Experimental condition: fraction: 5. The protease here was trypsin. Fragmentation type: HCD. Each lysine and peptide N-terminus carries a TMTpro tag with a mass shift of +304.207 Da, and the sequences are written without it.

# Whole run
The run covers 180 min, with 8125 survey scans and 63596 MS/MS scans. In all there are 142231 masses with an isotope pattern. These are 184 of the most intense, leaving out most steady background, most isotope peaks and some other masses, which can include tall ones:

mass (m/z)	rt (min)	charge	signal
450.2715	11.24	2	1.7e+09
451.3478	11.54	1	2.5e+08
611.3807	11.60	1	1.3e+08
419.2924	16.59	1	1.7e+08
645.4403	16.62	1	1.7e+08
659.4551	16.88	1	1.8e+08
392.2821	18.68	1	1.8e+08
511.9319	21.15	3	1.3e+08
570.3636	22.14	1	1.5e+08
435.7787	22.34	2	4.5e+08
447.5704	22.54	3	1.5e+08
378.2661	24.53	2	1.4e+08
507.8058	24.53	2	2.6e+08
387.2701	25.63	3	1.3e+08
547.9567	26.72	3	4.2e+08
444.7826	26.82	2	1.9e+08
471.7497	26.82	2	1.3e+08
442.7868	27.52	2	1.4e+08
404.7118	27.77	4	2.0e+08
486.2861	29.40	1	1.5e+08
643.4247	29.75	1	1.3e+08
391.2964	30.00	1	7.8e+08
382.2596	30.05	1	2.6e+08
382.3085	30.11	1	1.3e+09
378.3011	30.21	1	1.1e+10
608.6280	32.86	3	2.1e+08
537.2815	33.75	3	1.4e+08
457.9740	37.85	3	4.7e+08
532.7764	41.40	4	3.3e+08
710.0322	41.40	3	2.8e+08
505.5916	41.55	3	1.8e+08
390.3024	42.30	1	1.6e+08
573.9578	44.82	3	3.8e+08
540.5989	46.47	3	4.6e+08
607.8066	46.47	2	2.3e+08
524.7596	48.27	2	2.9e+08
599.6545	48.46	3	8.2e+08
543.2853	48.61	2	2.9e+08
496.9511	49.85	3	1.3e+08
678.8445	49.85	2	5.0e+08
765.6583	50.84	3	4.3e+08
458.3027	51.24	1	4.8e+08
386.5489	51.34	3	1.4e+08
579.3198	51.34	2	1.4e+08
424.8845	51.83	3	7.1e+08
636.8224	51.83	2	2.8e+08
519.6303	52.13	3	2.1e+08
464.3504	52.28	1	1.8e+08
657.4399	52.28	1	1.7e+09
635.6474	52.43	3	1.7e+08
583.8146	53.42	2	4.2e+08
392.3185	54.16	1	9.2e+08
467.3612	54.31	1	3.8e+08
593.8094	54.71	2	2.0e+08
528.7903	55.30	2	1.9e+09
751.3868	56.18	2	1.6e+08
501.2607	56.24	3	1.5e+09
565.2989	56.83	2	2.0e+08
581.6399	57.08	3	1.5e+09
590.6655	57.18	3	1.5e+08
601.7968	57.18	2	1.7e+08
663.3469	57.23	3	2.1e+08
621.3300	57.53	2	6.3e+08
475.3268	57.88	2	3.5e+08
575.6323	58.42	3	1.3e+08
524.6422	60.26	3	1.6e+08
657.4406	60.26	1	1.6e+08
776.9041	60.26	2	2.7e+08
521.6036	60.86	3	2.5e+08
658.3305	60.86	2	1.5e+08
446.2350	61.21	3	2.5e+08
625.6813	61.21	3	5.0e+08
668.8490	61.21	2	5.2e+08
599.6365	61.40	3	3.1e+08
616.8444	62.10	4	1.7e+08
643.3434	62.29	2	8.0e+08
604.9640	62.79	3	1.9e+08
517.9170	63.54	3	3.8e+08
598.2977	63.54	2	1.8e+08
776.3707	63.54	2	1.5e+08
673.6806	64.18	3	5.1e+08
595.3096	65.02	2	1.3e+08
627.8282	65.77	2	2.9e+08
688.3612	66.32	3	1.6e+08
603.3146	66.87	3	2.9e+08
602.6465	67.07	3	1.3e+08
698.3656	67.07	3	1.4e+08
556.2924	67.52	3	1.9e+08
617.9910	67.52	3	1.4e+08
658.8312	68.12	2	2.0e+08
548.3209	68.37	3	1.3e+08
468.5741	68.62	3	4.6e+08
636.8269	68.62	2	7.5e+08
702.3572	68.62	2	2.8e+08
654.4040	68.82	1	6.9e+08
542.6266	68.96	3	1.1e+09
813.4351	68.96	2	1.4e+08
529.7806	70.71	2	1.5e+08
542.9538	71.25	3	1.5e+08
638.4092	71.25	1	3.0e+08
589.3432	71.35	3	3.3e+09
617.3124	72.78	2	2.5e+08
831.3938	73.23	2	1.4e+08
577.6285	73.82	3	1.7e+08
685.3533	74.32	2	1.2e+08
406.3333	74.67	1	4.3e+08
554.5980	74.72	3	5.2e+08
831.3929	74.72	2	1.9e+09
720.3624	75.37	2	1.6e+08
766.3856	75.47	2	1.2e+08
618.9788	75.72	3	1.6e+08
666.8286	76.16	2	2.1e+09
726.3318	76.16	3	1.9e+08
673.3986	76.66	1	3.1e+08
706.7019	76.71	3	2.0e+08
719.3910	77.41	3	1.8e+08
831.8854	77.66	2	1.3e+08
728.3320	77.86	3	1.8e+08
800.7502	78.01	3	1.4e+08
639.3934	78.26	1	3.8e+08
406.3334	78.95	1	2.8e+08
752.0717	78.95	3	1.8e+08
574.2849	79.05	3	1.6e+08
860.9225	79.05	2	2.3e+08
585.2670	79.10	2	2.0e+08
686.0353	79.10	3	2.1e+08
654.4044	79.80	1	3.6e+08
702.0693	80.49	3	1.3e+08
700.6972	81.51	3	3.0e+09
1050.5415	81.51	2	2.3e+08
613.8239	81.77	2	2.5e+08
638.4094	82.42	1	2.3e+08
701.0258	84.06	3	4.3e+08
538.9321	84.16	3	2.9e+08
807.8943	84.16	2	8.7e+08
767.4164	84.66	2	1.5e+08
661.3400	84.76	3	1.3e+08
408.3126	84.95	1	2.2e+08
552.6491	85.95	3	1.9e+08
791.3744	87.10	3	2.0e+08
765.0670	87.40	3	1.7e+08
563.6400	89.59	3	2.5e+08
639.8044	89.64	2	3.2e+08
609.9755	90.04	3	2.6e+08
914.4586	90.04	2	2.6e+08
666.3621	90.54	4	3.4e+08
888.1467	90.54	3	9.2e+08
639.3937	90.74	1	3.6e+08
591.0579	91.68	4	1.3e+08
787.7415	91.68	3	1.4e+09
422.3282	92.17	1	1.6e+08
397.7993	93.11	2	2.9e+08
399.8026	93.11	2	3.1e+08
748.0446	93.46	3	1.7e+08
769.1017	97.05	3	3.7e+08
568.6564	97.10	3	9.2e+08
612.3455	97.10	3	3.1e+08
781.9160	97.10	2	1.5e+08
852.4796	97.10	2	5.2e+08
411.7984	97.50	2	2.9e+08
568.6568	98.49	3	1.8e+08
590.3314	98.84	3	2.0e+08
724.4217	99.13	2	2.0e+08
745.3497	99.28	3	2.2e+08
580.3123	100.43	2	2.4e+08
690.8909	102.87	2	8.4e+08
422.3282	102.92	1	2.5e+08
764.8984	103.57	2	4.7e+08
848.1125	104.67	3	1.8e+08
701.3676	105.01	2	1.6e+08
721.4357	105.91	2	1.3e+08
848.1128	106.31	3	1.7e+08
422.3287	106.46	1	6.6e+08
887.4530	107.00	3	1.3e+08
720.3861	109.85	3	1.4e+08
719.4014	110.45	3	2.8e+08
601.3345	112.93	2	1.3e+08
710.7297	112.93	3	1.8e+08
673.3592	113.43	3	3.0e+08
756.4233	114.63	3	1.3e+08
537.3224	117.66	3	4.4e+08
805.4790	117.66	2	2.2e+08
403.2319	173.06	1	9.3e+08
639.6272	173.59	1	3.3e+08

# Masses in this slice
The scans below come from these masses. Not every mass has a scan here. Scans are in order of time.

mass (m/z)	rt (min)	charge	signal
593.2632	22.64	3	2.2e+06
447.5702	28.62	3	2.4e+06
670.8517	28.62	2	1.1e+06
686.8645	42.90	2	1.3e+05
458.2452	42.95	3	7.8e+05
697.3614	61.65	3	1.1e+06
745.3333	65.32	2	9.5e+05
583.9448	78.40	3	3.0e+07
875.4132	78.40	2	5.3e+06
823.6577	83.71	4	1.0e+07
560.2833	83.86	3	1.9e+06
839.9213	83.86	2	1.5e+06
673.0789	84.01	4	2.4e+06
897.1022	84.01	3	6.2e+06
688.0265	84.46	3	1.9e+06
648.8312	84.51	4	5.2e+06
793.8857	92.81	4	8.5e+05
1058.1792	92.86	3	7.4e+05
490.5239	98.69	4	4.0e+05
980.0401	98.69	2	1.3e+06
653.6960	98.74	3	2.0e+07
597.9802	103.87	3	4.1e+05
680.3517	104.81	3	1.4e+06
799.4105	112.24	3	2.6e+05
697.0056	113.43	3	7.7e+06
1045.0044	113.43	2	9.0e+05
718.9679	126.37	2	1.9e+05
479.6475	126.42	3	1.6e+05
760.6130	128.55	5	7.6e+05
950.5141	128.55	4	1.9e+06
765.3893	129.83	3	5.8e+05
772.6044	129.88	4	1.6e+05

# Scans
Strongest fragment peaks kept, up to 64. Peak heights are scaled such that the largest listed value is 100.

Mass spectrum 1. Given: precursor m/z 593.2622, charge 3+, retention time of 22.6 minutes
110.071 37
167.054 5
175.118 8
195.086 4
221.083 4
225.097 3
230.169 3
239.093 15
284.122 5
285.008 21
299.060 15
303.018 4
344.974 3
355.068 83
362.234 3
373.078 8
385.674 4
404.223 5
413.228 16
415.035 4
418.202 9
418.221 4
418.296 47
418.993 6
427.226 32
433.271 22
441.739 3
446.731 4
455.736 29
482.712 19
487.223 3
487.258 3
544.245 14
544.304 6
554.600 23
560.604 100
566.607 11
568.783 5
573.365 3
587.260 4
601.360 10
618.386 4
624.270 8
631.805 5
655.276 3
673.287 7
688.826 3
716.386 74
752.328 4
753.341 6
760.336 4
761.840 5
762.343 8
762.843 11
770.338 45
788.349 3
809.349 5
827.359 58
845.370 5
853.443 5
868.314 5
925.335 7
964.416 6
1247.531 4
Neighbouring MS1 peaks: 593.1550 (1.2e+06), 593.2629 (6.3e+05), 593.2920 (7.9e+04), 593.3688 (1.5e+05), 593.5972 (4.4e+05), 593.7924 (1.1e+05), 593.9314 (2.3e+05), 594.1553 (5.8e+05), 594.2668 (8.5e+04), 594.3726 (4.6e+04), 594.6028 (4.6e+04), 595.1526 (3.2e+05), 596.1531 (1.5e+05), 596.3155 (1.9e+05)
Ions assigned: 175.118 -> y1 | 418.202 -> y4 | 868.314 -> y8 | 925.335 -> y9 | 362.234 -> b1 | 433.271 -> b2 | 601.360 -> b4 | 716.386 -> b5 | 853.443 -> b6 | 427.226 -> b6++ | 455.736 -> b7++ | 568.783 -> b9++ | 487.223 -> y5-H3PO4 | 544.245 -> y6-H3PO4 | 673.287 -> y7-H3PO4 | 770.338 -> y8-H3PO4 | 385.674 -> y8-H3PO4++ | 827.359 -> y9-H3PO4 | 964.416 -> y10-H3PO4 | 482.712 -> y10-H3PO4++ | 1247.531 -> y13-H3PO4 | 624.270 -> y13-H3PO4++ | 418.221 -> b6-H2O++ | 446.731 -> b7-H2O++ | 631.805 -> b11-H3PO4++ | 688.826 -> b13-H3PO4++ | 753.341 -> b14-H3PO4++ | 573.365 -> a4 | 560.604 -> p-H3PO4+++ | 587.260 -> p-H2O+++ | 195.086 -> internal-HG | 284.122 -> internal-PAD | 110.071 -> H immonium
Sequence: GAPADHGPEGS[+79.9663]GGER
Chance of being right: 0.99

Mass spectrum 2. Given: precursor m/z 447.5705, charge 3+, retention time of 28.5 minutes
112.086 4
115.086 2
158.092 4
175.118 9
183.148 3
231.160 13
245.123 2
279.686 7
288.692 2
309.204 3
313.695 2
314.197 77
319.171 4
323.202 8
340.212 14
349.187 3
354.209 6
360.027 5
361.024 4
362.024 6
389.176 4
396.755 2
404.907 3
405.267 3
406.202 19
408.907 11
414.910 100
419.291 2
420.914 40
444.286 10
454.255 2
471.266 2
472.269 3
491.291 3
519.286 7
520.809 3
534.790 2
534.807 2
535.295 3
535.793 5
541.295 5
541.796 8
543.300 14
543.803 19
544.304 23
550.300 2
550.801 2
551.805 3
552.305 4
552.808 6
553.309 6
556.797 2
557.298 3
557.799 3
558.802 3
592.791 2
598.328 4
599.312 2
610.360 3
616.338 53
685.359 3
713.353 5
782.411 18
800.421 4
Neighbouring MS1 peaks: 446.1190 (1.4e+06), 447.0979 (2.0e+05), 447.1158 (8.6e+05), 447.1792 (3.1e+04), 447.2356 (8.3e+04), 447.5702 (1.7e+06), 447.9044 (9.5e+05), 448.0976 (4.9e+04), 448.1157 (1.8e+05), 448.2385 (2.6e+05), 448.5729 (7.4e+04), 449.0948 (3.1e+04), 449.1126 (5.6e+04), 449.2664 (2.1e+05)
Ions assigned: 175.118 -> y1 | 319.171 -> y3 | 406.202 -> y4 | 519.286 -> y5 | 616.338 -> y6 | 231.160 -> b1++ | 279.686 -> b2++ | 158.092 -> y1-NH3 | 245.123 -> y2-NH3 | 389.176 -> y4-NH3 | 598.328 -> y6-H2O | 599.312 -> y6-NH3 | 685.359 -> y7-H3PO4 | 782.411 -> y8-H3PO4 | 314.197 -> b3-H3PO4++ | 491.291 -> b7-H3PO4++ | 534.807 -> b8-H3PO4++ | 414.910 -> p-H3PO4+++ | 112.086 -> R-NH3 immonium
Sequence: RPS[+79.9663]PISGSR
Chance of being right: 0.99

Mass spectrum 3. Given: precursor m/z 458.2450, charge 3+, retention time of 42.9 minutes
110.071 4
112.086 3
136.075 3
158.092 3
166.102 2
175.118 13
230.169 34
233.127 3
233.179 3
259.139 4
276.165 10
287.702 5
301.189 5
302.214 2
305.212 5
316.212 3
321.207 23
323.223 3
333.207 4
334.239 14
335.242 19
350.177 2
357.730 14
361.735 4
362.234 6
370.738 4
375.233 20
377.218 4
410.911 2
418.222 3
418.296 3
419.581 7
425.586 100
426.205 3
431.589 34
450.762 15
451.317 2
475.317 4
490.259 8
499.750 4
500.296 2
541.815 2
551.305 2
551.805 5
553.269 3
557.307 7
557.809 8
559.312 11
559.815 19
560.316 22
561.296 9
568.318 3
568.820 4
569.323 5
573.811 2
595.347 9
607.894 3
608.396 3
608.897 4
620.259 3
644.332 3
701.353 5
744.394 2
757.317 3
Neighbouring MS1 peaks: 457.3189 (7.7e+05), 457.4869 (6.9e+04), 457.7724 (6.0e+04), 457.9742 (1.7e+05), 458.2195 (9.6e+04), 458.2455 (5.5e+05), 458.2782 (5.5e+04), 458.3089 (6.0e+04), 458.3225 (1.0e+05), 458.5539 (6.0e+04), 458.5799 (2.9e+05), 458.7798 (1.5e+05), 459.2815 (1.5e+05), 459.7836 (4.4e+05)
Ions assigned: 175.118 -> y1 | 276.165 -> y2 | 375.233 -> y3 | 490.259 -> y4 | 561.296 -> y5 | 418.296 -> b1 | 287.702 -> b2++ | 316.212 -> b3++ | 499.750 -> b6++ | 158.092 -> y1-NH3 | 259.139 -> y2-NH3 | 644.332 -> y6-H3PO4 | 701.353 -> y7-H3PO4 | 357.730 -> b4-H3PO4++ | 450.762 -> b6-H3PO4++ | 500.296 -> b7-H3PO4++ | 425.586 -> p-H3PO4+++ | 112.086 -> R-NH3 immonium | 305.212 -> whole tag
Sequence: LRGT[+79.9663]ADVTR
Chance of being right: 0.99

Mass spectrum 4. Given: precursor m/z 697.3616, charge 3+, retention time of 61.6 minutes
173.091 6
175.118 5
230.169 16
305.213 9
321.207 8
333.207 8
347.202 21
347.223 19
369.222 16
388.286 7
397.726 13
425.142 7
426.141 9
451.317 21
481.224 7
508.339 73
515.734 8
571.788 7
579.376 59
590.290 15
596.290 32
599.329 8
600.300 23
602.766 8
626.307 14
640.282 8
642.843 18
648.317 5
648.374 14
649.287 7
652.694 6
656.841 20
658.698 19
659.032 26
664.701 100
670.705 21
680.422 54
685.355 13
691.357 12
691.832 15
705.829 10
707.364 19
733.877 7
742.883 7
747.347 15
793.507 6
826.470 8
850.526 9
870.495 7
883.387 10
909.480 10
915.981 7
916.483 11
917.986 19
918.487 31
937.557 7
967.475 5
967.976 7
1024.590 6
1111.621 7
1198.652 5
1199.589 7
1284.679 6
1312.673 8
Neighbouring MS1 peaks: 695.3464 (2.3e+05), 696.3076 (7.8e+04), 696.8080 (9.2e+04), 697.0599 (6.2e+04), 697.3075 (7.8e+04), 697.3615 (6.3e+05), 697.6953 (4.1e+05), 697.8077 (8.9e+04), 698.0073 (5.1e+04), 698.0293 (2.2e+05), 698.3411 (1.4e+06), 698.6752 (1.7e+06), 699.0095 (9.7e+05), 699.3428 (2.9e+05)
Ions assigned: 451.317 -> y1 | 508.339 -> y2 | 579.376 -> y3 | 680.422 -> y4 | 793.507 -> y5 | 850.526 -> y6 | 937.557 -> y7 | 1024.590 -> y8 | 1111.621 -> y9 | 1198.652 -> y10 | 649.287 -> b9++ | 705.829 -> b10++ | 347.202 -> b3-H3PO4++ | 397.726 -> b4-H3PO4++ | 481.224 -> b5-H2O++ | 571.788 -> b8-H3PO4++ | 1199.589 -> b9-H3PO4 | 600.300 -> b9-H3PO4++ | 640.282 -> b9-H2O++ | 1312.673 -> b10-H3PO4 | 656.841 -> b10-H3PO4++ | 707.364 -> b11-H3PO4++ | 747.347 -> b11-H2O++ | 742.883 -> b12-H3PO4++ | 664.701 -> p-H3PO4+++ | 691.357 -> p-H2O+++ | 173.091 -> internal-TA | 305.213 -> whole tag
Sequence: RYS[+79.9663]TSSSSGLTAGK
Chance of being right: 0.95

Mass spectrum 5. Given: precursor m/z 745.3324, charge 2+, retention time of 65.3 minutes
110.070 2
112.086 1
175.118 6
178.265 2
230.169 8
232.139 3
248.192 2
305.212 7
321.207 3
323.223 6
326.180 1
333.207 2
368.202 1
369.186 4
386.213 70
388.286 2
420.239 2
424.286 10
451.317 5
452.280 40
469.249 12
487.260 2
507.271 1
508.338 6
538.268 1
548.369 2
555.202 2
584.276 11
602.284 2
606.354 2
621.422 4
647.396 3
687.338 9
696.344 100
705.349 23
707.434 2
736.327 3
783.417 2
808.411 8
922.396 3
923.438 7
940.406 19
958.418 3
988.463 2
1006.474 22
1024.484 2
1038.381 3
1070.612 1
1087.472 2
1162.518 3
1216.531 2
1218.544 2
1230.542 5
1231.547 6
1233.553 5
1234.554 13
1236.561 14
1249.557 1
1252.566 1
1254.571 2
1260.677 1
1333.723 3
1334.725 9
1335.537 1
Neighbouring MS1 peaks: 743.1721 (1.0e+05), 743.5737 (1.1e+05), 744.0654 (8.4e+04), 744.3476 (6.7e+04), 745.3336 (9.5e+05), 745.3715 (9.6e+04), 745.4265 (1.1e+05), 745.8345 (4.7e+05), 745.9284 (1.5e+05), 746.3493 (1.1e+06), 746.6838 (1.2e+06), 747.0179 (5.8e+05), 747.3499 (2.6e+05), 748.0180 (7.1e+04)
Ions assigned: 175.118 -> y1 | 232.139 -> y2 | 386.213 -> y4 | 1038.381 -> y10 | 452.280 -> b1 | 606.354 -> b3 | 808.411 -> b5 | 923.438 -> b6 | 368.202 -> y4-H2O | 369.186 -> y4-NH3 | 469.249 -> y5-H3PO4 | 584.276 -> y6-H3PO4 | 940.406 -> y10-H3PO4 | 1006.474 -> b7-H3PO4 | 424.286 -> a1 | 696.344 -> p-H3PO4++ | 736.327 -> p-H2O++ | 112.086 -> R-NH3 immonium | 305.212 -> whole tag
Sequence: FPGSDDT[+79.9663]PGGR
Chance of being right: 0.99

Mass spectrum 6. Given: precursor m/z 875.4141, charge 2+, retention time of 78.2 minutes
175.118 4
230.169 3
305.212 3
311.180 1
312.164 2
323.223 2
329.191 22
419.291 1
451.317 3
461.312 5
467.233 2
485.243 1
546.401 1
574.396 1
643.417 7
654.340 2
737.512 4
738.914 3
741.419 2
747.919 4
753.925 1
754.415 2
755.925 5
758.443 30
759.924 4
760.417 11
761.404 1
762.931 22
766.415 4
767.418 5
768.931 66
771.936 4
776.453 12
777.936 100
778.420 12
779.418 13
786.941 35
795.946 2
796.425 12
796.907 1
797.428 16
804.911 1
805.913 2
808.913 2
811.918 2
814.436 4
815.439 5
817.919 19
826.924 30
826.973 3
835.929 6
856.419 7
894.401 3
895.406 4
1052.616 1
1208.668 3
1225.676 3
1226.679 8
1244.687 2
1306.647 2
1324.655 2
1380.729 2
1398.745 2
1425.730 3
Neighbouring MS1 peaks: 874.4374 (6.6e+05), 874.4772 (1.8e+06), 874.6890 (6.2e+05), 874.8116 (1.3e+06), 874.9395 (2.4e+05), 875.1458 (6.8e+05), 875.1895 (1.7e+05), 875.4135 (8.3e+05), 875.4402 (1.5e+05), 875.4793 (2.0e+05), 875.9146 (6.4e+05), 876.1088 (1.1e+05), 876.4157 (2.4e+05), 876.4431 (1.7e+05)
Ions assigned: 175.118 -> y1 | 329.191 -> y3 | 894.401 -> y8 | 461.312 -> b1 | 574.396 -> b2 | 856.419 -> b4 | 311.180 -> y3-H2O | 312.164 -> y3-NH3 | 485.243 -> y5-H3PO4 | 796.425 -> y8-H3PO4 | 643.417 -> b3-H3PO4 | 758.443 -> b4-H3PO4 | 546.401 -> a2 | 305.212 -> whole tag
Sequence: RIS[+79.9663]DPLTSS[+79.9663]PGR
Chance of being right: 0.85
Alternative assignments: RIS[+79.9663]DPLTS[+79.9663]SPGR (confidence 0.10)
The site of the modification is ambiguous.

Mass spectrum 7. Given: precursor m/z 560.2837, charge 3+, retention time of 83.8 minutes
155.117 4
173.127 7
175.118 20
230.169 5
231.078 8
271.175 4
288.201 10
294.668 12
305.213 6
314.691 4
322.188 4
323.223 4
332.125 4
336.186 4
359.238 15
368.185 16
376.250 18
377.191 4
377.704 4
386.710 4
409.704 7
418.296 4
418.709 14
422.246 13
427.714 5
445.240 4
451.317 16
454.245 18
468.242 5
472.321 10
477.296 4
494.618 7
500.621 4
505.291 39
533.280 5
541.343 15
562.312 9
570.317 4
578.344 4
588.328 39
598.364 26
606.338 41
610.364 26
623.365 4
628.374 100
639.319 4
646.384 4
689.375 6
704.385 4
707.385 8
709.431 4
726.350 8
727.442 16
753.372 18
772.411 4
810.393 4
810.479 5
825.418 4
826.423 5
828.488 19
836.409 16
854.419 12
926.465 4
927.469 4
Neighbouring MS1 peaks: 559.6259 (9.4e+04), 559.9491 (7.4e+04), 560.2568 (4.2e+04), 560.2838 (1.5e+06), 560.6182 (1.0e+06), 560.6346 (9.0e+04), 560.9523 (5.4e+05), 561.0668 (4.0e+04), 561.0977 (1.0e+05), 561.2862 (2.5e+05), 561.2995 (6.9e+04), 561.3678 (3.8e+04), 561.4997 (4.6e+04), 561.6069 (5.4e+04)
Ions assigned: 175.118 -> y1 | 288.201 -> y2 | 359.238 -> y3 | 472.321 -> y4 | 639.319 -> y5 | 726.350 -> y6 | 825.418 -> y7 | 926.465 -> y8 | 376.250 -> b1 | 505.291 -> b2 | 606.338 -> b3 | 753.372 -> b4 | 854.419 -> b5 | 271.175 -> y2-NH3 | 541.343 -> y5-H3PO4 | 628.374 -> y6-H3PO4 | 314.691 -> y6-H3PO4++ | 727.442 -> y7-H3PO4 | 828.488 -> y8-H3PO4 | 588.328 -> b3-H2O | 689.375 -> b4-CH4SO | 836.409 -> b5-H2O | 477.296 -> a2 | 578.344 -> a3 | 826.423 -> a5 | 305.213 -> whole tag | 927.469 -> y8 isotope
Sequence: AETM[+15.9949]TVSS[+79.9663]LAIR
Chance of being right: 0.95

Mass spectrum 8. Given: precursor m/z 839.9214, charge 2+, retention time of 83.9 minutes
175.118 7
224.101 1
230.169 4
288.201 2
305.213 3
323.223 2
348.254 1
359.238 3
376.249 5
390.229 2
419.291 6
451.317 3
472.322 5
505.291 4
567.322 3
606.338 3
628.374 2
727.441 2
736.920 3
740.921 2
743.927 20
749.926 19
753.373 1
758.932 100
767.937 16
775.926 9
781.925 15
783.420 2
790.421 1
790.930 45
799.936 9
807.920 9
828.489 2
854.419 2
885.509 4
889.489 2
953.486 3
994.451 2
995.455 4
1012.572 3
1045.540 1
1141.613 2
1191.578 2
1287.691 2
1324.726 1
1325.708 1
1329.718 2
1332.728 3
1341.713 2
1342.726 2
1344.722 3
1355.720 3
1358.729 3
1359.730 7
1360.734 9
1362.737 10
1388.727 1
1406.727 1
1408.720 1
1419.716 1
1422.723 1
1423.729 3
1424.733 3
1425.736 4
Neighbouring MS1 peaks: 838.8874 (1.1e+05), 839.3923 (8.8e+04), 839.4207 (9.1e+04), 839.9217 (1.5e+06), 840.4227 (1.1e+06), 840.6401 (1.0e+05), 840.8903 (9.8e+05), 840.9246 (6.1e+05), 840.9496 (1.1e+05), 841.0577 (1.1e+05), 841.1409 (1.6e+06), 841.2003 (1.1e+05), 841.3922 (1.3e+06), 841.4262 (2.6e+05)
Same neutral mass as scan 7, in a different charge state and at about the same time. Recurring here: scan 7's b2, b3, b4, b5, y1, y2, y3 and y4.
Ions assigned: 175.118 -> y1 | 288.201 -> y2 | 359.238 -> y3 | 472.322 -> y4 | 376.249 -> b1 | 505.291 -> b2 | 606.338 -> b3 | 753.373 -> b4 | 854.419 -> b5 | 953.486 -> b6 | 628.374 -> y6-H3PO4 | 727.441 -> y7-H3PO4 | 828.489 -> y8-H3PO4 | 790.421 -> b5-CH4SO | 889.489 -> b6-CH4SO | 348.254 -> a1 | 790.930 -> p-H3PO4++ | 807.920 -> p-CH4SO++ | 305.213 -> whole tag
Sequence: AETM[+15.9949]TVSS[+79.9663]LAIR
Chance of being right: 0.55
Alternative assignments: AETM[+15.9949]TVS[+79.9663]SLAIR (confidence 0.45)
The site of the modification is ambiguous.

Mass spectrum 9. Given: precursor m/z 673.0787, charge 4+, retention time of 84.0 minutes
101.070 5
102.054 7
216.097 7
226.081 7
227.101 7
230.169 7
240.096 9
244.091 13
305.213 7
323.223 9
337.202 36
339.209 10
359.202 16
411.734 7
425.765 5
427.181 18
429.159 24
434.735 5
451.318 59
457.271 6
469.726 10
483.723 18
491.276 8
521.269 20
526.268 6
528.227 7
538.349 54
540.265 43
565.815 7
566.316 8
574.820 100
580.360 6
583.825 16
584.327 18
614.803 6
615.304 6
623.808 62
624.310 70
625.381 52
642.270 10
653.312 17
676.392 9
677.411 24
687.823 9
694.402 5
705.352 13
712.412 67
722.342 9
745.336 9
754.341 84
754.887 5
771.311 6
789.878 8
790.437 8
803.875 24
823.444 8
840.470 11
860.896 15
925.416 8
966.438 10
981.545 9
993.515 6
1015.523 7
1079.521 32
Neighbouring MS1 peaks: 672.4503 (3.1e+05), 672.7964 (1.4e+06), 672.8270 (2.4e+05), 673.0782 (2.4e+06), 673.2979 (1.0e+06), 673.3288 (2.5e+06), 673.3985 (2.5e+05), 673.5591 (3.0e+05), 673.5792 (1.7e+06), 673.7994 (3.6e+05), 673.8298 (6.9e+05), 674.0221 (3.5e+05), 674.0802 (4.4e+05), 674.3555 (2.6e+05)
Ions assigned: 451.318 -> y1 | 538.349 -> y2 | 625.381 -> y3 | 712.412 -> y4 | 840.470 -> y5 | 427.181 -> b4++ | 966.438 -> b5 | 483.723 -> b5++ | 1079.521 -> b6 | 540.265 -> b6++ | 653.312 -> b8++ | 754.341 -> b10++ | 803.875 -> b11++ | 860.896 -> b12++ | 925.416 -> b13++ | 694.402 -> y4-H2O | 823.444 -> y5-NH3 | 411.734 -> y5-H2O++ | 521.269 -> b2-H3PO4 | 434.735 -> b5-H3PO4++ | 981.545 -> b6-H3PO4 | 1015.523 -> b6-CH4SO | 491.276 -> b6-H3PO4++ | 687.823 -> b9-H2O++ | 705.352 -> b10-H3PO4++ | 745.336 -> b10-H2O++ | 754.887 -> b11-H3PO4++ | 216.097 -> internal-QS | 226.081 -> internal-NE-H2O | 227.101 -> internal-PE | 244.091 -> internal-NE | 429.159 -> internal-PESD | 528.227 -> internal-PESDV | 642.270 -> internal-PESDVN | 101.070 -> Q immonium | 102.054 -> E immonium | 305.213 -> whole tag
Sequence: M[+15.9949]S[+79.9663]PHLLPESDVNEQSSSK
Chance of being right: 0.99

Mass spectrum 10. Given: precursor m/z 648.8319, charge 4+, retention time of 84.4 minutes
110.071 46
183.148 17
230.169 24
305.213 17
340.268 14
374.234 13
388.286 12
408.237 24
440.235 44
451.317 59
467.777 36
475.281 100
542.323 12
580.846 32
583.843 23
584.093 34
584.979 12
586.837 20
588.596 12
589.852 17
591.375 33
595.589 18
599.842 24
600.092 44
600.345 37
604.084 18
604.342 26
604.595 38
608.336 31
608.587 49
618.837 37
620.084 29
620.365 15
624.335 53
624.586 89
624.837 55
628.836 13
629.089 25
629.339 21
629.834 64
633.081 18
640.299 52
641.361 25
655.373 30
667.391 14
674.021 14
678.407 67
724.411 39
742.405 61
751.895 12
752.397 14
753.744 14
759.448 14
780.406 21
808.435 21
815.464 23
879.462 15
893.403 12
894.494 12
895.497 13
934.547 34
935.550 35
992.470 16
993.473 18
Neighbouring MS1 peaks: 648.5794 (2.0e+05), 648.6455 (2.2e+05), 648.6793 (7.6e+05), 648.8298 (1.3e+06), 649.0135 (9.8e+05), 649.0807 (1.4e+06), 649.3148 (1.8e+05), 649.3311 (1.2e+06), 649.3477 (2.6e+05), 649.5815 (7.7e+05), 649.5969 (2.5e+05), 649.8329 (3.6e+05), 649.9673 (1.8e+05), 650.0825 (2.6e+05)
Ions assigned: 451.317 -> y1 | 655.373 -> y3 | 742.405 -> y4 | 879.462 -> y5 | 440.235 -> y5++ | 618.837 -> y8++ | 674.021 -> y12+++ | 591.375 -> y3-CH4SO | 678.407 -> y4-CH4SO | 815.464 -> y5-CH4SO | 408.237 -> y5-CH4SO++ | 586.837 -> y8-CH4SO++ | 475.281 -> b2-H3PO4 | 629.834 -> b6-H3PO4++ | 751.895 -> b8-H3PO4++ | 808.435 -> b9-H3PO4++ | 624.335 -> p-H3PO4++++ | 110.071 -> H immonium | 305.213 -> whole tag | 624.586 -> p-H3PO4++++ isotope | 624.837 -> p-H3PO4++++ 2nd isotope | 752.397 -> b8-H3PO4++ isotope
Sequence: TS[+79.9663]PSKS[+79.9663]PFLHSGM[+15.9949]K
Chance of being right: 0.80
Alternative assignments: T[+79.9663]SPSKS[+79.9663]PFLHSGM[+15.9949]K (confidence 0.10); TS[+79.9663]PS[+79.9663]KSPFLHSGM[+15.9949]K (confidence 0.05)
The site of the modification is ambiguous.

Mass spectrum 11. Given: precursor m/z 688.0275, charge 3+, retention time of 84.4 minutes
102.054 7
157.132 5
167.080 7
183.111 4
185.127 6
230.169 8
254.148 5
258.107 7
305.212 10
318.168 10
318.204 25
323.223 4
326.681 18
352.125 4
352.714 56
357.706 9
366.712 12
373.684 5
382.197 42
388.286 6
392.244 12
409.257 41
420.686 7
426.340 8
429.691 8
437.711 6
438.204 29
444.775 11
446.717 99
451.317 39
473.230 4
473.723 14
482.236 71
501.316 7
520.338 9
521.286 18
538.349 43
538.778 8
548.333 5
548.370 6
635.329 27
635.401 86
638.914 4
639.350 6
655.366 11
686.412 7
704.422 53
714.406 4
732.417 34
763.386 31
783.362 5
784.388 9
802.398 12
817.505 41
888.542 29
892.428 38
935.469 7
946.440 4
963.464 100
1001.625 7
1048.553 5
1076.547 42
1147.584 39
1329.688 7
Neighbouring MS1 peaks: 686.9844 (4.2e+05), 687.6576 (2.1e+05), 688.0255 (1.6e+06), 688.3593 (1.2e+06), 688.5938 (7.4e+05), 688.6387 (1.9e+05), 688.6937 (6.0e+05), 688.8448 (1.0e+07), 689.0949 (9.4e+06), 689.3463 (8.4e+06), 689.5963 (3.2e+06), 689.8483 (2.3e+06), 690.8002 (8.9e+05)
Ions assigned: 451.317 -> y1 | 538.349 -> y2 | 635.401 -> y3 | 318.204 -> y3++ | 802.398 -> y4 | 392.244 -> b1 | 521.286 -> b2 | 635.329 -> b3 | 763.386 -> b4 | 892.428 -> b5 | 963.464 -> b6 | 1076.547 -> b7 | 1147.584 -> b8 | 520.338 -> y2-H2O | 704.422 -> y4-H3PO4 | 784.388 -> y4-H2O | 352.714 -> y4-H3PO4++ | 817.505 -> y5-H3PO4 | 409.257 -> y5-H3PO4++ | 888.542 -> y6-H3PO4 | 444.775 -> y6-H3PO4++ | 1001.625 -> y7-H3PO4 | 501.316 -> y7-H3PO4++ | 946.440 -> b6-NH3 | 1329.688 -> b10-H3PO4 | 935.469 -> a6 | 1048.553 -> a7 | 655.366 -> p-H3PO4+++ | 157.132 -> internal-AL-CO | 185.127 -> internal-AL | 258.107 -> internal-QE | 352.125 -> internal-AIS[+79.9663] | 102.054 -> E immonium | 305.212 -> whole tag
Sequence: SENQEALAIS[+79.9663]PSK
Chance of being right: 0.99

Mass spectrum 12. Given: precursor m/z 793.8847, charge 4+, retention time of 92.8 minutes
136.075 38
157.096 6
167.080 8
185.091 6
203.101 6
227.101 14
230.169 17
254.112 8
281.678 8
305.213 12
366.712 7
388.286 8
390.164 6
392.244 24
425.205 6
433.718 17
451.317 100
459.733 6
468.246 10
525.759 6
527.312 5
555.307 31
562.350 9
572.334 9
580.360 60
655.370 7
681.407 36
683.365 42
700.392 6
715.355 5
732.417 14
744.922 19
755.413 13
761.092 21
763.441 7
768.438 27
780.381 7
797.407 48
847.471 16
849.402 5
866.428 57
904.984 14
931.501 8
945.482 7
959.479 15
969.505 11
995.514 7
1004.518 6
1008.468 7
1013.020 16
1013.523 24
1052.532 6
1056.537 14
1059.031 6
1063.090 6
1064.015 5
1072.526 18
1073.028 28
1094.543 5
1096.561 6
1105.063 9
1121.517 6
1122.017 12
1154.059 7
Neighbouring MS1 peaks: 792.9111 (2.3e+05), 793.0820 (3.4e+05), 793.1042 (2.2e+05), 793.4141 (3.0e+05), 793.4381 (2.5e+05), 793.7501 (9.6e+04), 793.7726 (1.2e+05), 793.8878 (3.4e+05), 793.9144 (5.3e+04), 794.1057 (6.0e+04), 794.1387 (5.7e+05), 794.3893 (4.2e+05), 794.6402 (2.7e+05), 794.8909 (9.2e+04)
Ions assigned: 451.317 -> y1 | 580.360 -> y2 | 681.407 -> y3 | 768.438 -> y4 | 931.501 -> y5 | 847.471 -> y12++ | 904.984 -> y13++ | 969.505 -> y14++ | 1013.020 -> y15++ | 1056.537 -> y16++ | 1105.063 -> y17++ | 392.244 -> b1 | 555.307 -> b2 | 683.365 -> b3 | 797.407 -> b4 | 1008.468 -> b15++ | 1121.517 -> b17++ | 562.350 -> y2-H2O | 281.678 -> y2-H2O++ | 780.381 -> b4-NH3 | 866.428 -> b5-H3PO4 | 959.479 -> b15-H3PO4++ | 1072.526 -> b17-H3PO4++ | 1154.059 -> b18-H3PO4++ | 527.312 -> a2 | 655.370 -> a3 | 157.096 -> internal-PS-CO | 167.080 -> internal-PS-H2O | 185.091 -> internal-PS | 227.101 -> internal-PE | 390.164 -> internal-PEY | 136.075 -> Y immonium | 305.213 -> whole tag | 1013.523 -> y15++ isotope | 1073.028 -> b17-H3PO4++ isotope | 1122.017 -> b17++ isotope
Sequence: SYQNS[+79.9663]PSSEDGIRPLPEYSTEK
Chance of being right: 0.99

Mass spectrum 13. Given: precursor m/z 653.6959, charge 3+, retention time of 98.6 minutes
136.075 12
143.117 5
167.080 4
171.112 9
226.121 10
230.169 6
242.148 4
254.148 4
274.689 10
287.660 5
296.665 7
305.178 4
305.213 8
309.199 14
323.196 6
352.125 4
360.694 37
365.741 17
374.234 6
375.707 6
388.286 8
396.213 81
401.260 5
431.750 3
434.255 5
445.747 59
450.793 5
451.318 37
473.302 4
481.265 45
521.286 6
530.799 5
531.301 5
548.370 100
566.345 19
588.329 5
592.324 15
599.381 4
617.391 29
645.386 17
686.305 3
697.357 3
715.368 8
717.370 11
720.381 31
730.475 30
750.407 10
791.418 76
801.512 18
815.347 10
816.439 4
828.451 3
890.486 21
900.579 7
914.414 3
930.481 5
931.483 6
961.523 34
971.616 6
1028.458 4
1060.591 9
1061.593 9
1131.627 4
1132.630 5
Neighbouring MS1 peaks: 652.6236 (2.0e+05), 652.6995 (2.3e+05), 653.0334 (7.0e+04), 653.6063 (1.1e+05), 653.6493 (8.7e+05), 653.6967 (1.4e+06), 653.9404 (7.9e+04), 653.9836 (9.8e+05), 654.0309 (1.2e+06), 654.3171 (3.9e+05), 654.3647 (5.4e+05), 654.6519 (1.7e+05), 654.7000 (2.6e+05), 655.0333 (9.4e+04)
Ions assigned: 451.318 -> y1 | 548.370 -> y2 | 274.689 -> y2++ | 715.368 -> y3 | 828.451 -> y4 | 434.255 -> b1 | 521.286 -> b2 | 592.324 -> b3 | 720.381 -> b4 | 791.418 -> b5 | 890.486 -> b6 | 961.523 -> b7 | 1060.591 -> b8 | 1131.627 -> b9 | 617.391 -> y3-H3PO4 | 697.357 -> y3-H2O | 309.199 -> y3-H3PO4++ | 730.475 -> y4-H3PO4 | 365.741 -> y4-H3PO4++ | 801.512 -> y5-H3PO4 | 401.260 -> y5-H3PO4++ | 900.579 -> y6-H3PO4 | 450.793 -> y6-H3PO4++ | 971.616 -> y7-H3PO4 | 143.117 -> internal-AV-CO | 171.112 -> internal-AV | 242.148 -> internal-AVA | 352.125 -> internal-ALS[+79.9663] | 305.213 -> whole tag | 1061.593 -> b8 isotope | 1132.630 -> b9 isotope
Sequence: ESAQAVAVALS[+79.9663]PK
Chance of being right: 0.99

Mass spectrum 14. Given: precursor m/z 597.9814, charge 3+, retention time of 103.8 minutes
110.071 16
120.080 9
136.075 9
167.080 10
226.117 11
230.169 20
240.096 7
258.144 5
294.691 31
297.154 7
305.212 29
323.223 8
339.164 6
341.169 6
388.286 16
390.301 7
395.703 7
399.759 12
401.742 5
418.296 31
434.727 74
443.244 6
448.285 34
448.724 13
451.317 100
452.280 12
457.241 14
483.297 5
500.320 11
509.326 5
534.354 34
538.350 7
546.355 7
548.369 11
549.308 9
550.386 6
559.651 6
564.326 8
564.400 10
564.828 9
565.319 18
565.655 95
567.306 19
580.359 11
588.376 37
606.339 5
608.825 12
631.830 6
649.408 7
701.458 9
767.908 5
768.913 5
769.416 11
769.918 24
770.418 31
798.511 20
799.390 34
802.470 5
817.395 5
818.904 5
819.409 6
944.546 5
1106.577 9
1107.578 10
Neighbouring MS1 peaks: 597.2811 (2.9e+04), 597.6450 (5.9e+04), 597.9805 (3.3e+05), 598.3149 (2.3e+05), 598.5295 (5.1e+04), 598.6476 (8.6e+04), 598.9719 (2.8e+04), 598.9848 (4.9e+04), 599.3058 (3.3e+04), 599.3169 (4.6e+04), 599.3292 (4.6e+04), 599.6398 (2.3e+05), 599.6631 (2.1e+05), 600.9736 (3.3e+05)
Ions assigned: 451.317 -> y1 | 588.376 -> y2 | 294.691 -> y2++ | 701.458 -> y3 | 798.511 -> y4 | 399.759 -> y4++ | 448.285 -> y5++ | 452.280 -> b1 | 567.306 -> b2 | 564.326 -> y7-H3PO4++ | 799.390 -> b4-H3PO4 | 1106.577 -> b7-H3PO4 | 565.319 -> p-H3PO4+++ | 110.071 -> H immonium | 120.080 -> F immonium | 136.075 -> Y immonium | 305.212 -> whole tag | 564.828 -> y7-H3PO4++ isotope | 1107.578 -> b7-H3PO4 isotope
Sequence: FDYS[+79.9663]PPLHK
Chance of being right: 0.99

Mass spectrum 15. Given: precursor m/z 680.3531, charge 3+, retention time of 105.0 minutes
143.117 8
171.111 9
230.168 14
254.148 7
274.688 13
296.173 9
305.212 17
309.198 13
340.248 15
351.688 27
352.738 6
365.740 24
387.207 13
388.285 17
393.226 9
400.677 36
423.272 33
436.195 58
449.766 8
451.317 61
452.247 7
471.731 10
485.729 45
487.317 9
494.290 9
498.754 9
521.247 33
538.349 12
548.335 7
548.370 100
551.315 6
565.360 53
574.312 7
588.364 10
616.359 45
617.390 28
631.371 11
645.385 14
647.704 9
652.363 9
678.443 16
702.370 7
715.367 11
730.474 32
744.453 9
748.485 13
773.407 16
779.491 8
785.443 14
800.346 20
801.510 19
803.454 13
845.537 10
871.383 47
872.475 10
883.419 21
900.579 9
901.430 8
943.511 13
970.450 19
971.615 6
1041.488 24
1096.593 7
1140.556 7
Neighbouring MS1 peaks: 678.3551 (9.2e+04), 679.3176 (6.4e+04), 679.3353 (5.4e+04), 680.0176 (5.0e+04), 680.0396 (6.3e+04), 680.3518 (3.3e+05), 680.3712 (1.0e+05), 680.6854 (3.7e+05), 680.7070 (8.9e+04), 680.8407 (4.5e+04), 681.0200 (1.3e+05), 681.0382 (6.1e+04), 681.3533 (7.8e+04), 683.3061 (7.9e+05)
Compared with scan 13, the neutral mass is about 79.97 Da heavier. Shared peaks include that scan's y1, y2, y2++ and y3. Moved by the same mass: scan 13's b4 to 800.346, b5 to 871.383, b6 to 970.450, b7 to 1041.488, b8 to 1140.556.
Ions assigned: 451.317 -> y1 | 548.370 -> y2 | 274.688 -> y2++ | 715.367 -> y3 | 800.346 -> b4 | 871.383 -> b5 | 970.450 -> b6 | 1041.488 -> b7 | 1140.556 -> b8 | 617.390 -> y3-H3PO4 | 309.198 -> y3-H3PO4++ | 730.474 -> y4-H3PO4 | 365.740 -> y4-H3PO4++ | 801.510 -> y5-H3PO4 | 900.579 -> y6-H3PO4 | 971.615 -> y7-H3PO4 | 574.312 -> b3-H3PO4 | 702.370 -> b4-H3PO4 | 773.407 -> b5-H3PO4 | 872.475 -> b6-H3PO4 | 943.511 -> b7-H3PO4 | 143.117 -> internal-AV-CO | 171.111 -> internal-AV | 305.212 -> whole tag
Sequence: ES[+79.9663]AQAVAVALS[+79.9663]PK
Chance of being right: 0.90

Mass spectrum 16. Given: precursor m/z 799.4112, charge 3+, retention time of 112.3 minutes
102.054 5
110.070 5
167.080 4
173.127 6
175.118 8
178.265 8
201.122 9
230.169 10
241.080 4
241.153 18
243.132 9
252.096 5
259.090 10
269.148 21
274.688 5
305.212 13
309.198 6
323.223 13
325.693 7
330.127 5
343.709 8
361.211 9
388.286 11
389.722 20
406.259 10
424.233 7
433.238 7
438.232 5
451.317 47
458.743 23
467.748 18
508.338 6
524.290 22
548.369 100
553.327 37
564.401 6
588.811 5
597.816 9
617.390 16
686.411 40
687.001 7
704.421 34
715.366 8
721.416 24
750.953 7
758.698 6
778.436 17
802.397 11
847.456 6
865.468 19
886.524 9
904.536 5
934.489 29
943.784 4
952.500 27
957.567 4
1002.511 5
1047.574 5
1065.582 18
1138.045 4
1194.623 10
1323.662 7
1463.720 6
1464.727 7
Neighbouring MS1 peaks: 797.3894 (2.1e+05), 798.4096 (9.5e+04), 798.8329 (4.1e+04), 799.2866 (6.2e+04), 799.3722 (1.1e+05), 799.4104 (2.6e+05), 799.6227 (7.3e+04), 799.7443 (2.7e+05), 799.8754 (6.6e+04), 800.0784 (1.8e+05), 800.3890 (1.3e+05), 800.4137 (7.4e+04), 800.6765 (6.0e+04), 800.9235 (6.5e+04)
Ions assigned: 451.317 -> y1 | 548.369 -> y2 | 274.688 -> y2++ | 715.366 -> y3 | 802.397 -> y4 | 1002.511 -> y6 | 406.259 -> b1 | 553.327 -> b2 | 721.416 -> b4 | 778.436 -> b5 | 865.468 -> b6 | 952.500 -> b7 | 1065.582 -> b8 | 1194.623 -> b9 | 1323.662 -> b10 | 617.390 -> y3-H3PO4 | 309.198 -> y3-H3PO4++ | 704.421 -> y4-H3PO4 | 904.536 -> y6-H3PO4 | 847.456 -> b6-H2O | 934.489 -> b7-H2O | 1047.574 -> b8-H2O | 1463.720 -> b12-H2O | 173.127 -> internal-SL-CO | 201.122 -> internal-SL | 241.080 -> internal-EE-H2O | 243.132 -> internal-LE | 259.090 -> internal-EE | 330.127 -> internal-EEA | 102.054 -> E immonium | 305.212 -> whole tag | 1464.727 -> b12-H2O isotope
Sequence: TFPAGSSLEEASLSS[+79.9663]PK
Chance of being right: 0.99

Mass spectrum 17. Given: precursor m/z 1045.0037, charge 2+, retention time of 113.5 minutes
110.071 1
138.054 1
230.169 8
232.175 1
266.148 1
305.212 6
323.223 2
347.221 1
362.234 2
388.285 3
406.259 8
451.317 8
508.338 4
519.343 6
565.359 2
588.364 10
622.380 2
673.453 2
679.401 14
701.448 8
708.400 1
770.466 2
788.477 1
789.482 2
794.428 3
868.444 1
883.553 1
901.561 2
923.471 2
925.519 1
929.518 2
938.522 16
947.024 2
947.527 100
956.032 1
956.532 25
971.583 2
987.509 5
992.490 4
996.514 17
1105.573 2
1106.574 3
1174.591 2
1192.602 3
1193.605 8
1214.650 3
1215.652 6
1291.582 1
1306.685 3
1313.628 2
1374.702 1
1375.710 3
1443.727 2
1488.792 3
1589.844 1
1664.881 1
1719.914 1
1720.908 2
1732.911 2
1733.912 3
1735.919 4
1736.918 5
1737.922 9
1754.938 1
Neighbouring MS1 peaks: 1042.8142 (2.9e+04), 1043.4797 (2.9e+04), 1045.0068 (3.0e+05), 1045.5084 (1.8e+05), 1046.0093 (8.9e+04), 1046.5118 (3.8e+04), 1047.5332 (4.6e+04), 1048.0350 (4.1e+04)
Ions assigned: 451.317 -> y1 | 508.338 -> y2 | 565.359 -> y3 | 622.380 -> y4 | 679.401 -> y5 | 794.428 -> y6 | 923.471 -> y7 | 406.259 -> b1 | 519.343 -> b2 | 992.490 -> y8-H3PO4 | 1105.573 -> y9-H3PO4 | 1192.602 -> y10-H3PO4 | 588.364 -> b3-H3PO4 | 701.448 -> b4-H3PO4 | 788.477 -> b5-H3PO4 | 868.444 -> b5-H2O | 901.561 -> b6-H3PO4 | 305.212 -> whole tag | 1106.574 -> y9-H3PO4 isotope
Sequence: TLS[+79.9663]ISLS[+79.9663]EDGGGGK
Chance of being right: 0.99

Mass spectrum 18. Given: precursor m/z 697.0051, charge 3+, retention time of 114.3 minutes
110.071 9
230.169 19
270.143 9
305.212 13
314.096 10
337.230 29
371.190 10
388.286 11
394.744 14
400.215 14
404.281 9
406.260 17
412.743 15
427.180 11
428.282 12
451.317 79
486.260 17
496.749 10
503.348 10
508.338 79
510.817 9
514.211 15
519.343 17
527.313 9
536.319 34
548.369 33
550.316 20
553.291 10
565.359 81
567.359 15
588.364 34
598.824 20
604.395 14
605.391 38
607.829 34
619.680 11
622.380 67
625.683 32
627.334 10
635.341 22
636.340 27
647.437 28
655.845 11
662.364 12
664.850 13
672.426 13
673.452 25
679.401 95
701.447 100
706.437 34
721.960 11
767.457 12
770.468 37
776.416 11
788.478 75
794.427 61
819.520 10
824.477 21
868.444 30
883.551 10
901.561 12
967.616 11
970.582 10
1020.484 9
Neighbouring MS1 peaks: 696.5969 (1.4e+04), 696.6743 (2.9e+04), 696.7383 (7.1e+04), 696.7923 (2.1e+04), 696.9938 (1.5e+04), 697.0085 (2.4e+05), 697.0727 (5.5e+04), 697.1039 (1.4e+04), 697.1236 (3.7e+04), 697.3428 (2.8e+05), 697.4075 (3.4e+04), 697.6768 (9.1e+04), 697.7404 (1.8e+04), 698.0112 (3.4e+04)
Same neutral mass as scan 17, in a different charge state. Recurring here: scan 17's b1, b2, y1, y2, y3, y4, y5 and y6.
Ions assigned: 451.317 -> y1 | 508.338 -> y2 | 565.359 -> y3 | 622.380 -> y4 | 679.401 -> y5 | 794.427 -> y6 | 406.260 -> b1 | 519.343 -> b2 | 776.416 -> y6-H2O | 496.749 -> y8-H3PO4++ | 553.291 -> y9-H3PO4++ | 588.364 -> b3-H3PO4 | 701.447 -> b4-H3PO4 | 788.478 -> b5-H3PO4 | 868.444 -> b5-H2O | 901.561 -> b6-H3PO4 | 305.212 -> whole tag
Sequence: TLS[+79.9663]ISLS[+79.9663]EDGGGGK
Chance of being right: 0.98

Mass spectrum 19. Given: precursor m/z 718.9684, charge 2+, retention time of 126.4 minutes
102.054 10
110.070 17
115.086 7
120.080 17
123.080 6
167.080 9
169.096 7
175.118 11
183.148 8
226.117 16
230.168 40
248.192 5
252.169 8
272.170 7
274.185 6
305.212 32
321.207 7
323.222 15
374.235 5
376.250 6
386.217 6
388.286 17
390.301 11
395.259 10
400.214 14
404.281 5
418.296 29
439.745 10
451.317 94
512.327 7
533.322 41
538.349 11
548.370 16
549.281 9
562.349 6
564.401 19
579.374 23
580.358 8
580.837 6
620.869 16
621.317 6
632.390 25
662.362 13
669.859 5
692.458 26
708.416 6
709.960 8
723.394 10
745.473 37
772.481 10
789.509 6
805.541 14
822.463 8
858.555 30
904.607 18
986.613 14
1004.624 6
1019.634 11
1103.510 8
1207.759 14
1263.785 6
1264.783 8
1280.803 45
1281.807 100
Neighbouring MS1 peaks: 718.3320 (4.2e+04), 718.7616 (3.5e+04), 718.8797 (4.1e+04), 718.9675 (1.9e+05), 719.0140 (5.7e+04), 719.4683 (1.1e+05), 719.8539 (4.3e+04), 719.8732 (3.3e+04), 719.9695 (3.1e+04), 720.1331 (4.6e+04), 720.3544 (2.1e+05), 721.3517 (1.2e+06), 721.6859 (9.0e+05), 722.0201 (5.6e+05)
Ions assigned: 451.317 -> y1 | 579.374 -> y2 | 692.458 -> y3 | 805.541 -> y4 | 904.607 -> y5 | 1019.634 -> y6 | 418.296 -> b1 | 533.322 -> b2 | 632.390 -> b3 | 745.473 -> b4 | 858.555 -> b5 | 986.613 -> b6 | 562.349 -> y2-NH3 | 390.301 -> a1 | 709.960 -> p-H2O++ | 305.212 -> whole tag
Sequence: LDVLLQK
Chance of being right: 0.99

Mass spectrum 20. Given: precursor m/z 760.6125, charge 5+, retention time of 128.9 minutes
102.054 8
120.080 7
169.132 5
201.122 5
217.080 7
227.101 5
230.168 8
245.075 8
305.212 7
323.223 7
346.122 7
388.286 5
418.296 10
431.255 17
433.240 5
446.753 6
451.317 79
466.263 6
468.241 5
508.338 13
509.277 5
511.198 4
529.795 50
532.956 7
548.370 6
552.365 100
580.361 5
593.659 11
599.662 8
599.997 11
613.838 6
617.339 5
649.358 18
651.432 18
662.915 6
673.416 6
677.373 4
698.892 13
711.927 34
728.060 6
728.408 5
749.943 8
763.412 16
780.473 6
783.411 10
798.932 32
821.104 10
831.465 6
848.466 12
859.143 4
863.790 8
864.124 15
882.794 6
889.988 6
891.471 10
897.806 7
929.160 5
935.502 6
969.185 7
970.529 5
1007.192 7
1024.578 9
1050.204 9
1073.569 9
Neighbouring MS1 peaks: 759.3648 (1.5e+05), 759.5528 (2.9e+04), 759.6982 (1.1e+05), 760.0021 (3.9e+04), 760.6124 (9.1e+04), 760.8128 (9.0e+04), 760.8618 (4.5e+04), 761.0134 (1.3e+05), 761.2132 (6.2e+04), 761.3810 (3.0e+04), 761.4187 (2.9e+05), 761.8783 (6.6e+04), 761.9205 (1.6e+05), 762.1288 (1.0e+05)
Ions assigned: 451.317 -> y1 | 552.365 -> y2 | 651.432 -> y3 | 780.473 -> y4 | 529.795 -> b4++ | 613.838 -> b6++ | 649.358 -> b7++ | 698.892 -> b8++ | 763.412 -> b9++ | 798.932 -> b10++ | 848.466 -> b11++ | 783.411 -> b18+++ | 821.104 -> b19+++ | 863.790 -> b20+++ | 1007.192 -> b24+++ | 1050.204 -> b25+++ | 431.255 -> b2-H3PO4 | 749.943 -> b10-H3PO4++ | 889.988 -> b12-H2O++ | 201.122 -> internal-VT | 217.080 -> internal-TD | 245.075 -> internal-DE | 346.122 -> internal-TDE | 468.241 -> internal-PAAVE | 102.054 -> E immonium | 305.212 -> whole tag | 864.124 -> b20+++ isotope
Sequence: GS[+79.9663]PKPAAVEAVTAAGSQHIQTLTDEVTK
Chance of being right: 0.98

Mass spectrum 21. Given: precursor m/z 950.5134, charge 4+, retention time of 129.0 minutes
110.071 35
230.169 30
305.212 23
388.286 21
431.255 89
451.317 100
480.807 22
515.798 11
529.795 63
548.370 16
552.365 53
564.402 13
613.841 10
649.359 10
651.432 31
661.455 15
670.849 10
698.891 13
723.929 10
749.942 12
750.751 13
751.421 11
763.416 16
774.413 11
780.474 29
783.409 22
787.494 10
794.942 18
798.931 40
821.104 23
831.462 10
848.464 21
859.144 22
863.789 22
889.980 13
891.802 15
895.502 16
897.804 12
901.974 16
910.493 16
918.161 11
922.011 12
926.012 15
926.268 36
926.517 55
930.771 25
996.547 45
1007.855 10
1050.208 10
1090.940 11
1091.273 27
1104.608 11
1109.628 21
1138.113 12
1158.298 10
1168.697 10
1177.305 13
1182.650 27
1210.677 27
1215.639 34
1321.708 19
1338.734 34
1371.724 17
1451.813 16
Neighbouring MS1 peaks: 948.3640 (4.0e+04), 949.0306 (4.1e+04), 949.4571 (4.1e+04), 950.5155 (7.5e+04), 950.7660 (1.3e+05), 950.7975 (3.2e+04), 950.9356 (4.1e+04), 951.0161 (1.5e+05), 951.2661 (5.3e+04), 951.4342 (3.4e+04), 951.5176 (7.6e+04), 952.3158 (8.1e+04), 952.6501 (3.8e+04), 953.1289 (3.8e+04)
The same neutral mass as scan 20, in a different charge state and at about the same time. The peaks in common include scan 20's b18+++, b19+++, b20+++, b25+++, y1, y2, y3 and y4.
Ions assigned: 451.317 -> y1 | 552.365 -> y2 | 651.432 -> y3 | 780.474 -> y4 | 895.502 -> y5 | 996.547 -> y6 | 1109.628 -> y7 | 1210.677 -> y8 | 1338.734 -> y9 | 1451.813 -> y10 | 794.942 -> y11++ | 1090.940 -> y26+++ | 529.795 -> b4++ | 613.841 -> b6++ | 649.359 -> b7++ | 698.891 -> b8++ | 763.416 -> b9++ | 798.931 -> b10++ | 848.464 -> b11++ | 783.409 -> b18+++ | 821.104 -> b19+++ | 863.789 -> b20+++ | 1050.208 -> b25+++ | 1321.708 -> y9-NH3 | 431.255 -> b2-H3PO4 | 480.807 -> b4-H3PO4++ | 749.942 -> b10-H3PO4++ | 889.980 -> b12-H2O++ | 926.012 -> p-H3PO4++++ | 110.071 -> H immonium | 305.212 -> whole tag | 926.268 -> p-H3PO4++++ isotope | 926.517 -> p-H3PO4++++ 2nd isotope | 1091.273 -> y26+++ isotope
Sequence: GS[+79.9663]PKPAAVEAVTAAGSQHIQTLTDEVTK
Chance of being right: 0.95

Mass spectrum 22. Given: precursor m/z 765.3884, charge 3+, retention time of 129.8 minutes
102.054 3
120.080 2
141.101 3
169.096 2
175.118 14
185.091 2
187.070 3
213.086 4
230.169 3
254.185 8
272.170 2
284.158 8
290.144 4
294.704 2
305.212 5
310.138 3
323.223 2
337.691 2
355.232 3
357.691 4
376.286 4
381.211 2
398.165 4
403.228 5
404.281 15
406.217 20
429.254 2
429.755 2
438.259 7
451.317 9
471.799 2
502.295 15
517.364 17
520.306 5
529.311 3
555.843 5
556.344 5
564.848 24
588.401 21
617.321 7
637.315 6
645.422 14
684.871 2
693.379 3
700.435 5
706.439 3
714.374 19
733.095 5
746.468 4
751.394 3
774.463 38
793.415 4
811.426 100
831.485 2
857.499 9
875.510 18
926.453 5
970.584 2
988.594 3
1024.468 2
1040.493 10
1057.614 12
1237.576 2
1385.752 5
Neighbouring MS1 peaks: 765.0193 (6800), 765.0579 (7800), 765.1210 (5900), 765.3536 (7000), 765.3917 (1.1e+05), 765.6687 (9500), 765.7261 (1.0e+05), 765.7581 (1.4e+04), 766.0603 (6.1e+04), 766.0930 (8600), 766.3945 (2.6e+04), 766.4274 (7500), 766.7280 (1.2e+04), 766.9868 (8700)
Ions assigned: 175.118 -> y1 | 290.144 -> y2 | 403.228 -> y3 | 502.295 -> y4 | 617.321 -> y5 | 714.374 -> y6 | 357.691 -> y6++ | 811.426 -> y7 | 406.217 -> y7++ | 926.453 -> y8 | 1040.493 -> y9 | 404.281 -> b1 | 517.364 -> b2 | 588.401 -> b3 | 645.422 -> b4 | 774.463 -> b5 | 875.510 -> b6 | 988.594 -> b7 | 793.415 -> y7-H2O | 857.499 -> b6-H2O | 970.584 -> b7-H2O | 1057.614 -> b8-H3PO4 | 1385.752 -> b11-H3PO4 | 376.286 -> a1 | 746.468 -> a5 | 185.091 -> internal-DP-CO | 187.070 -> internal-GE | 213.086 -> internal-DP | 310.138 -> internal-DPP | 637.315 -> internal-PPDVLD | 102.054 -> E immonium | 305.212 -> whole tag
Sequence: VLAGETLS[+79.9663]VNDPPDVLDR
Chance of being right: 0.99

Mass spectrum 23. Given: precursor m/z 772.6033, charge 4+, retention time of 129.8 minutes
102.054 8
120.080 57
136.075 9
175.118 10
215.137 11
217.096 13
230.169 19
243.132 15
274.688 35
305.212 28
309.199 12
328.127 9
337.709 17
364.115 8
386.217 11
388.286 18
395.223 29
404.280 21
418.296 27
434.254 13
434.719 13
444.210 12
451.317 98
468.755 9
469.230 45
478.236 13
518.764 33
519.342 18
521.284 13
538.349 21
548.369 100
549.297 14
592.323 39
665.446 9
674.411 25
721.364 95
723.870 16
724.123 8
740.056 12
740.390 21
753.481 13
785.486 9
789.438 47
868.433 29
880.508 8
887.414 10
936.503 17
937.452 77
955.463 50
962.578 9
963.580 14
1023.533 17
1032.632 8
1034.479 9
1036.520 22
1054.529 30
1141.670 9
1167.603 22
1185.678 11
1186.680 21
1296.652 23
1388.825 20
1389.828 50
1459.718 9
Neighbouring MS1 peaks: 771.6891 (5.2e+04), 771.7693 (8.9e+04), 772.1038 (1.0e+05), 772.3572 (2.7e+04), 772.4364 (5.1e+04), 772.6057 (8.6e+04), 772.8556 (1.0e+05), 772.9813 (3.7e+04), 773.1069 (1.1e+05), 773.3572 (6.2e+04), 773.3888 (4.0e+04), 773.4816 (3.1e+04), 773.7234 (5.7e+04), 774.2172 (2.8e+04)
Ions assigned: 451.317 -> y1 | 548.369 -> y2 | 274.688 -> y2++ | 434.254 -> b1 | 521.284 -> b2 | 592.323 -> b3 | 721.364 -> b4 | 868.433 -> b5 | 955.463 -> b6 | 1054.529 -> b7 | 1167.603 -> b8 | 1296.652 -> b9 | 1459.718 -> b10 | 309.199 -> y3-H3PO4++ | 674.411 -> y4-H3PO4 | 337.709 -> y4-H3PO4++ | 937.452 -> b6-H2O | 1036.520 -> b7-H2O | 215.137 -> internal-LE-CO | 243.132 -> internal-LE | 364.115 -> internal-SEM[+15.9949] | 102.054 -> E immonium | 120.080 -> F immonium | 136.075 -> Y immonium | 305.212 -> whole tag
Sequence: ESAEFSVLEYSEM[+15.9949]GSSFNGS[+79.9663]PK as its M+1 isotope
Chance of being right: 0.80
Alternative assignments: ESAEFSVLEYS[+79.9663]EM[+15.9949]GSSFN[+0.9840]GSPK (confidence 0.05)

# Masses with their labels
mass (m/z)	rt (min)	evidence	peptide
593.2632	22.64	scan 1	GAPADHGPEGS[+79.9663]GGER
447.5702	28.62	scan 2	RPS[+79.9663]PISGSR
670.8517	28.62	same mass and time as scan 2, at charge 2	RPS[+79.9663]PISGSR
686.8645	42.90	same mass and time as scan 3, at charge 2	LRGT[+79.9663]ADVTR
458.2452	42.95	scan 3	LRGT[+79.9663]ADVTR
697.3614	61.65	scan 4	RYS[+79.9663]TSSSSGLTAGK
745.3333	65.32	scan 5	FPGSDDT[+79.9663]PGGR
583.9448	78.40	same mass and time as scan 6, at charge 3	RIS[+79.9663]DPLTSS[+79.9663]PGR (site uncertain)
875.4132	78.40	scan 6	RIS[+79.9663]DPLTSS[+79.9663]PGR (site uncertain)
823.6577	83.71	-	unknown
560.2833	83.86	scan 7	AETM[+15.9949]TVSS[+79.9663]LAIR
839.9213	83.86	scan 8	AETM[+15.9949]TVSS[+79.9663]LAIR (site uncertain)
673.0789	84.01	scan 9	M[+15.9949]S[+79.9663]PHLLPESDVNEQSSSK
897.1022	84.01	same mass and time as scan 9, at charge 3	M[+15.9949]S[+79.9663]PHLLPESDVNEQSSSK
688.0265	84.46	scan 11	SENQEALAIS[+79.9663]PSK
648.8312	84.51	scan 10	TS[+79.9663]PSKS[+79.9663]PFLHSGM[+15.9949]K (site uncertain)
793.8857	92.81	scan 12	SYQNS[+79.9663]PSSEDGIRPLPEYSTEK
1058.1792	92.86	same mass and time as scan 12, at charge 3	SYQNS[+79.9663]PSSEDGIRPLPEYSTEK
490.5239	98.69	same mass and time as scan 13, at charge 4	ESAQAVAVALS[+79.9663]PK
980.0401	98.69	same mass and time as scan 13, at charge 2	ESAQAVAVALS[+79.9663]PK
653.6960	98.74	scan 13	ESAQAVAVALS[+79.9663]PK
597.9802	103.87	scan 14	FDYS[+79.9663]PPLHK
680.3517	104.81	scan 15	ES[+79.9663]AQAVAVALS[+79.9663]PK
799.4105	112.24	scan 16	TFPAGSSLEEASLSS[+79.9663]PK
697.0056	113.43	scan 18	TLS[+79.9663]ISLS[+79.9663]EDGGGGK
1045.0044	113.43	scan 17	TLS[+79.9663]ISLS[+79.9663]EDGGGGK
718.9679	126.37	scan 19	LDVLLQK
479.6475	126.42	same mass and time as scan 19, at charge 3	LDVLLQK
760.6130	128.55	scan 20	GS[+79.9663]PKPAAVEAVTAAGSQHIQTLTDEVTK
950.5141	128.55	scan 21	GS[+79.9663]PKPAAVEAVTAAGSQHIQTLTDEVTK
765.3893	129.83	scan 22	VLAGETLS[+79.9663]VNDPPDVLDR
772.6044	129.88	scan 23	ESAEFSVLEYSEM[+15.9949]GSSFNGS[+79.9663]PK as its M+1 isotope (modification uncertain)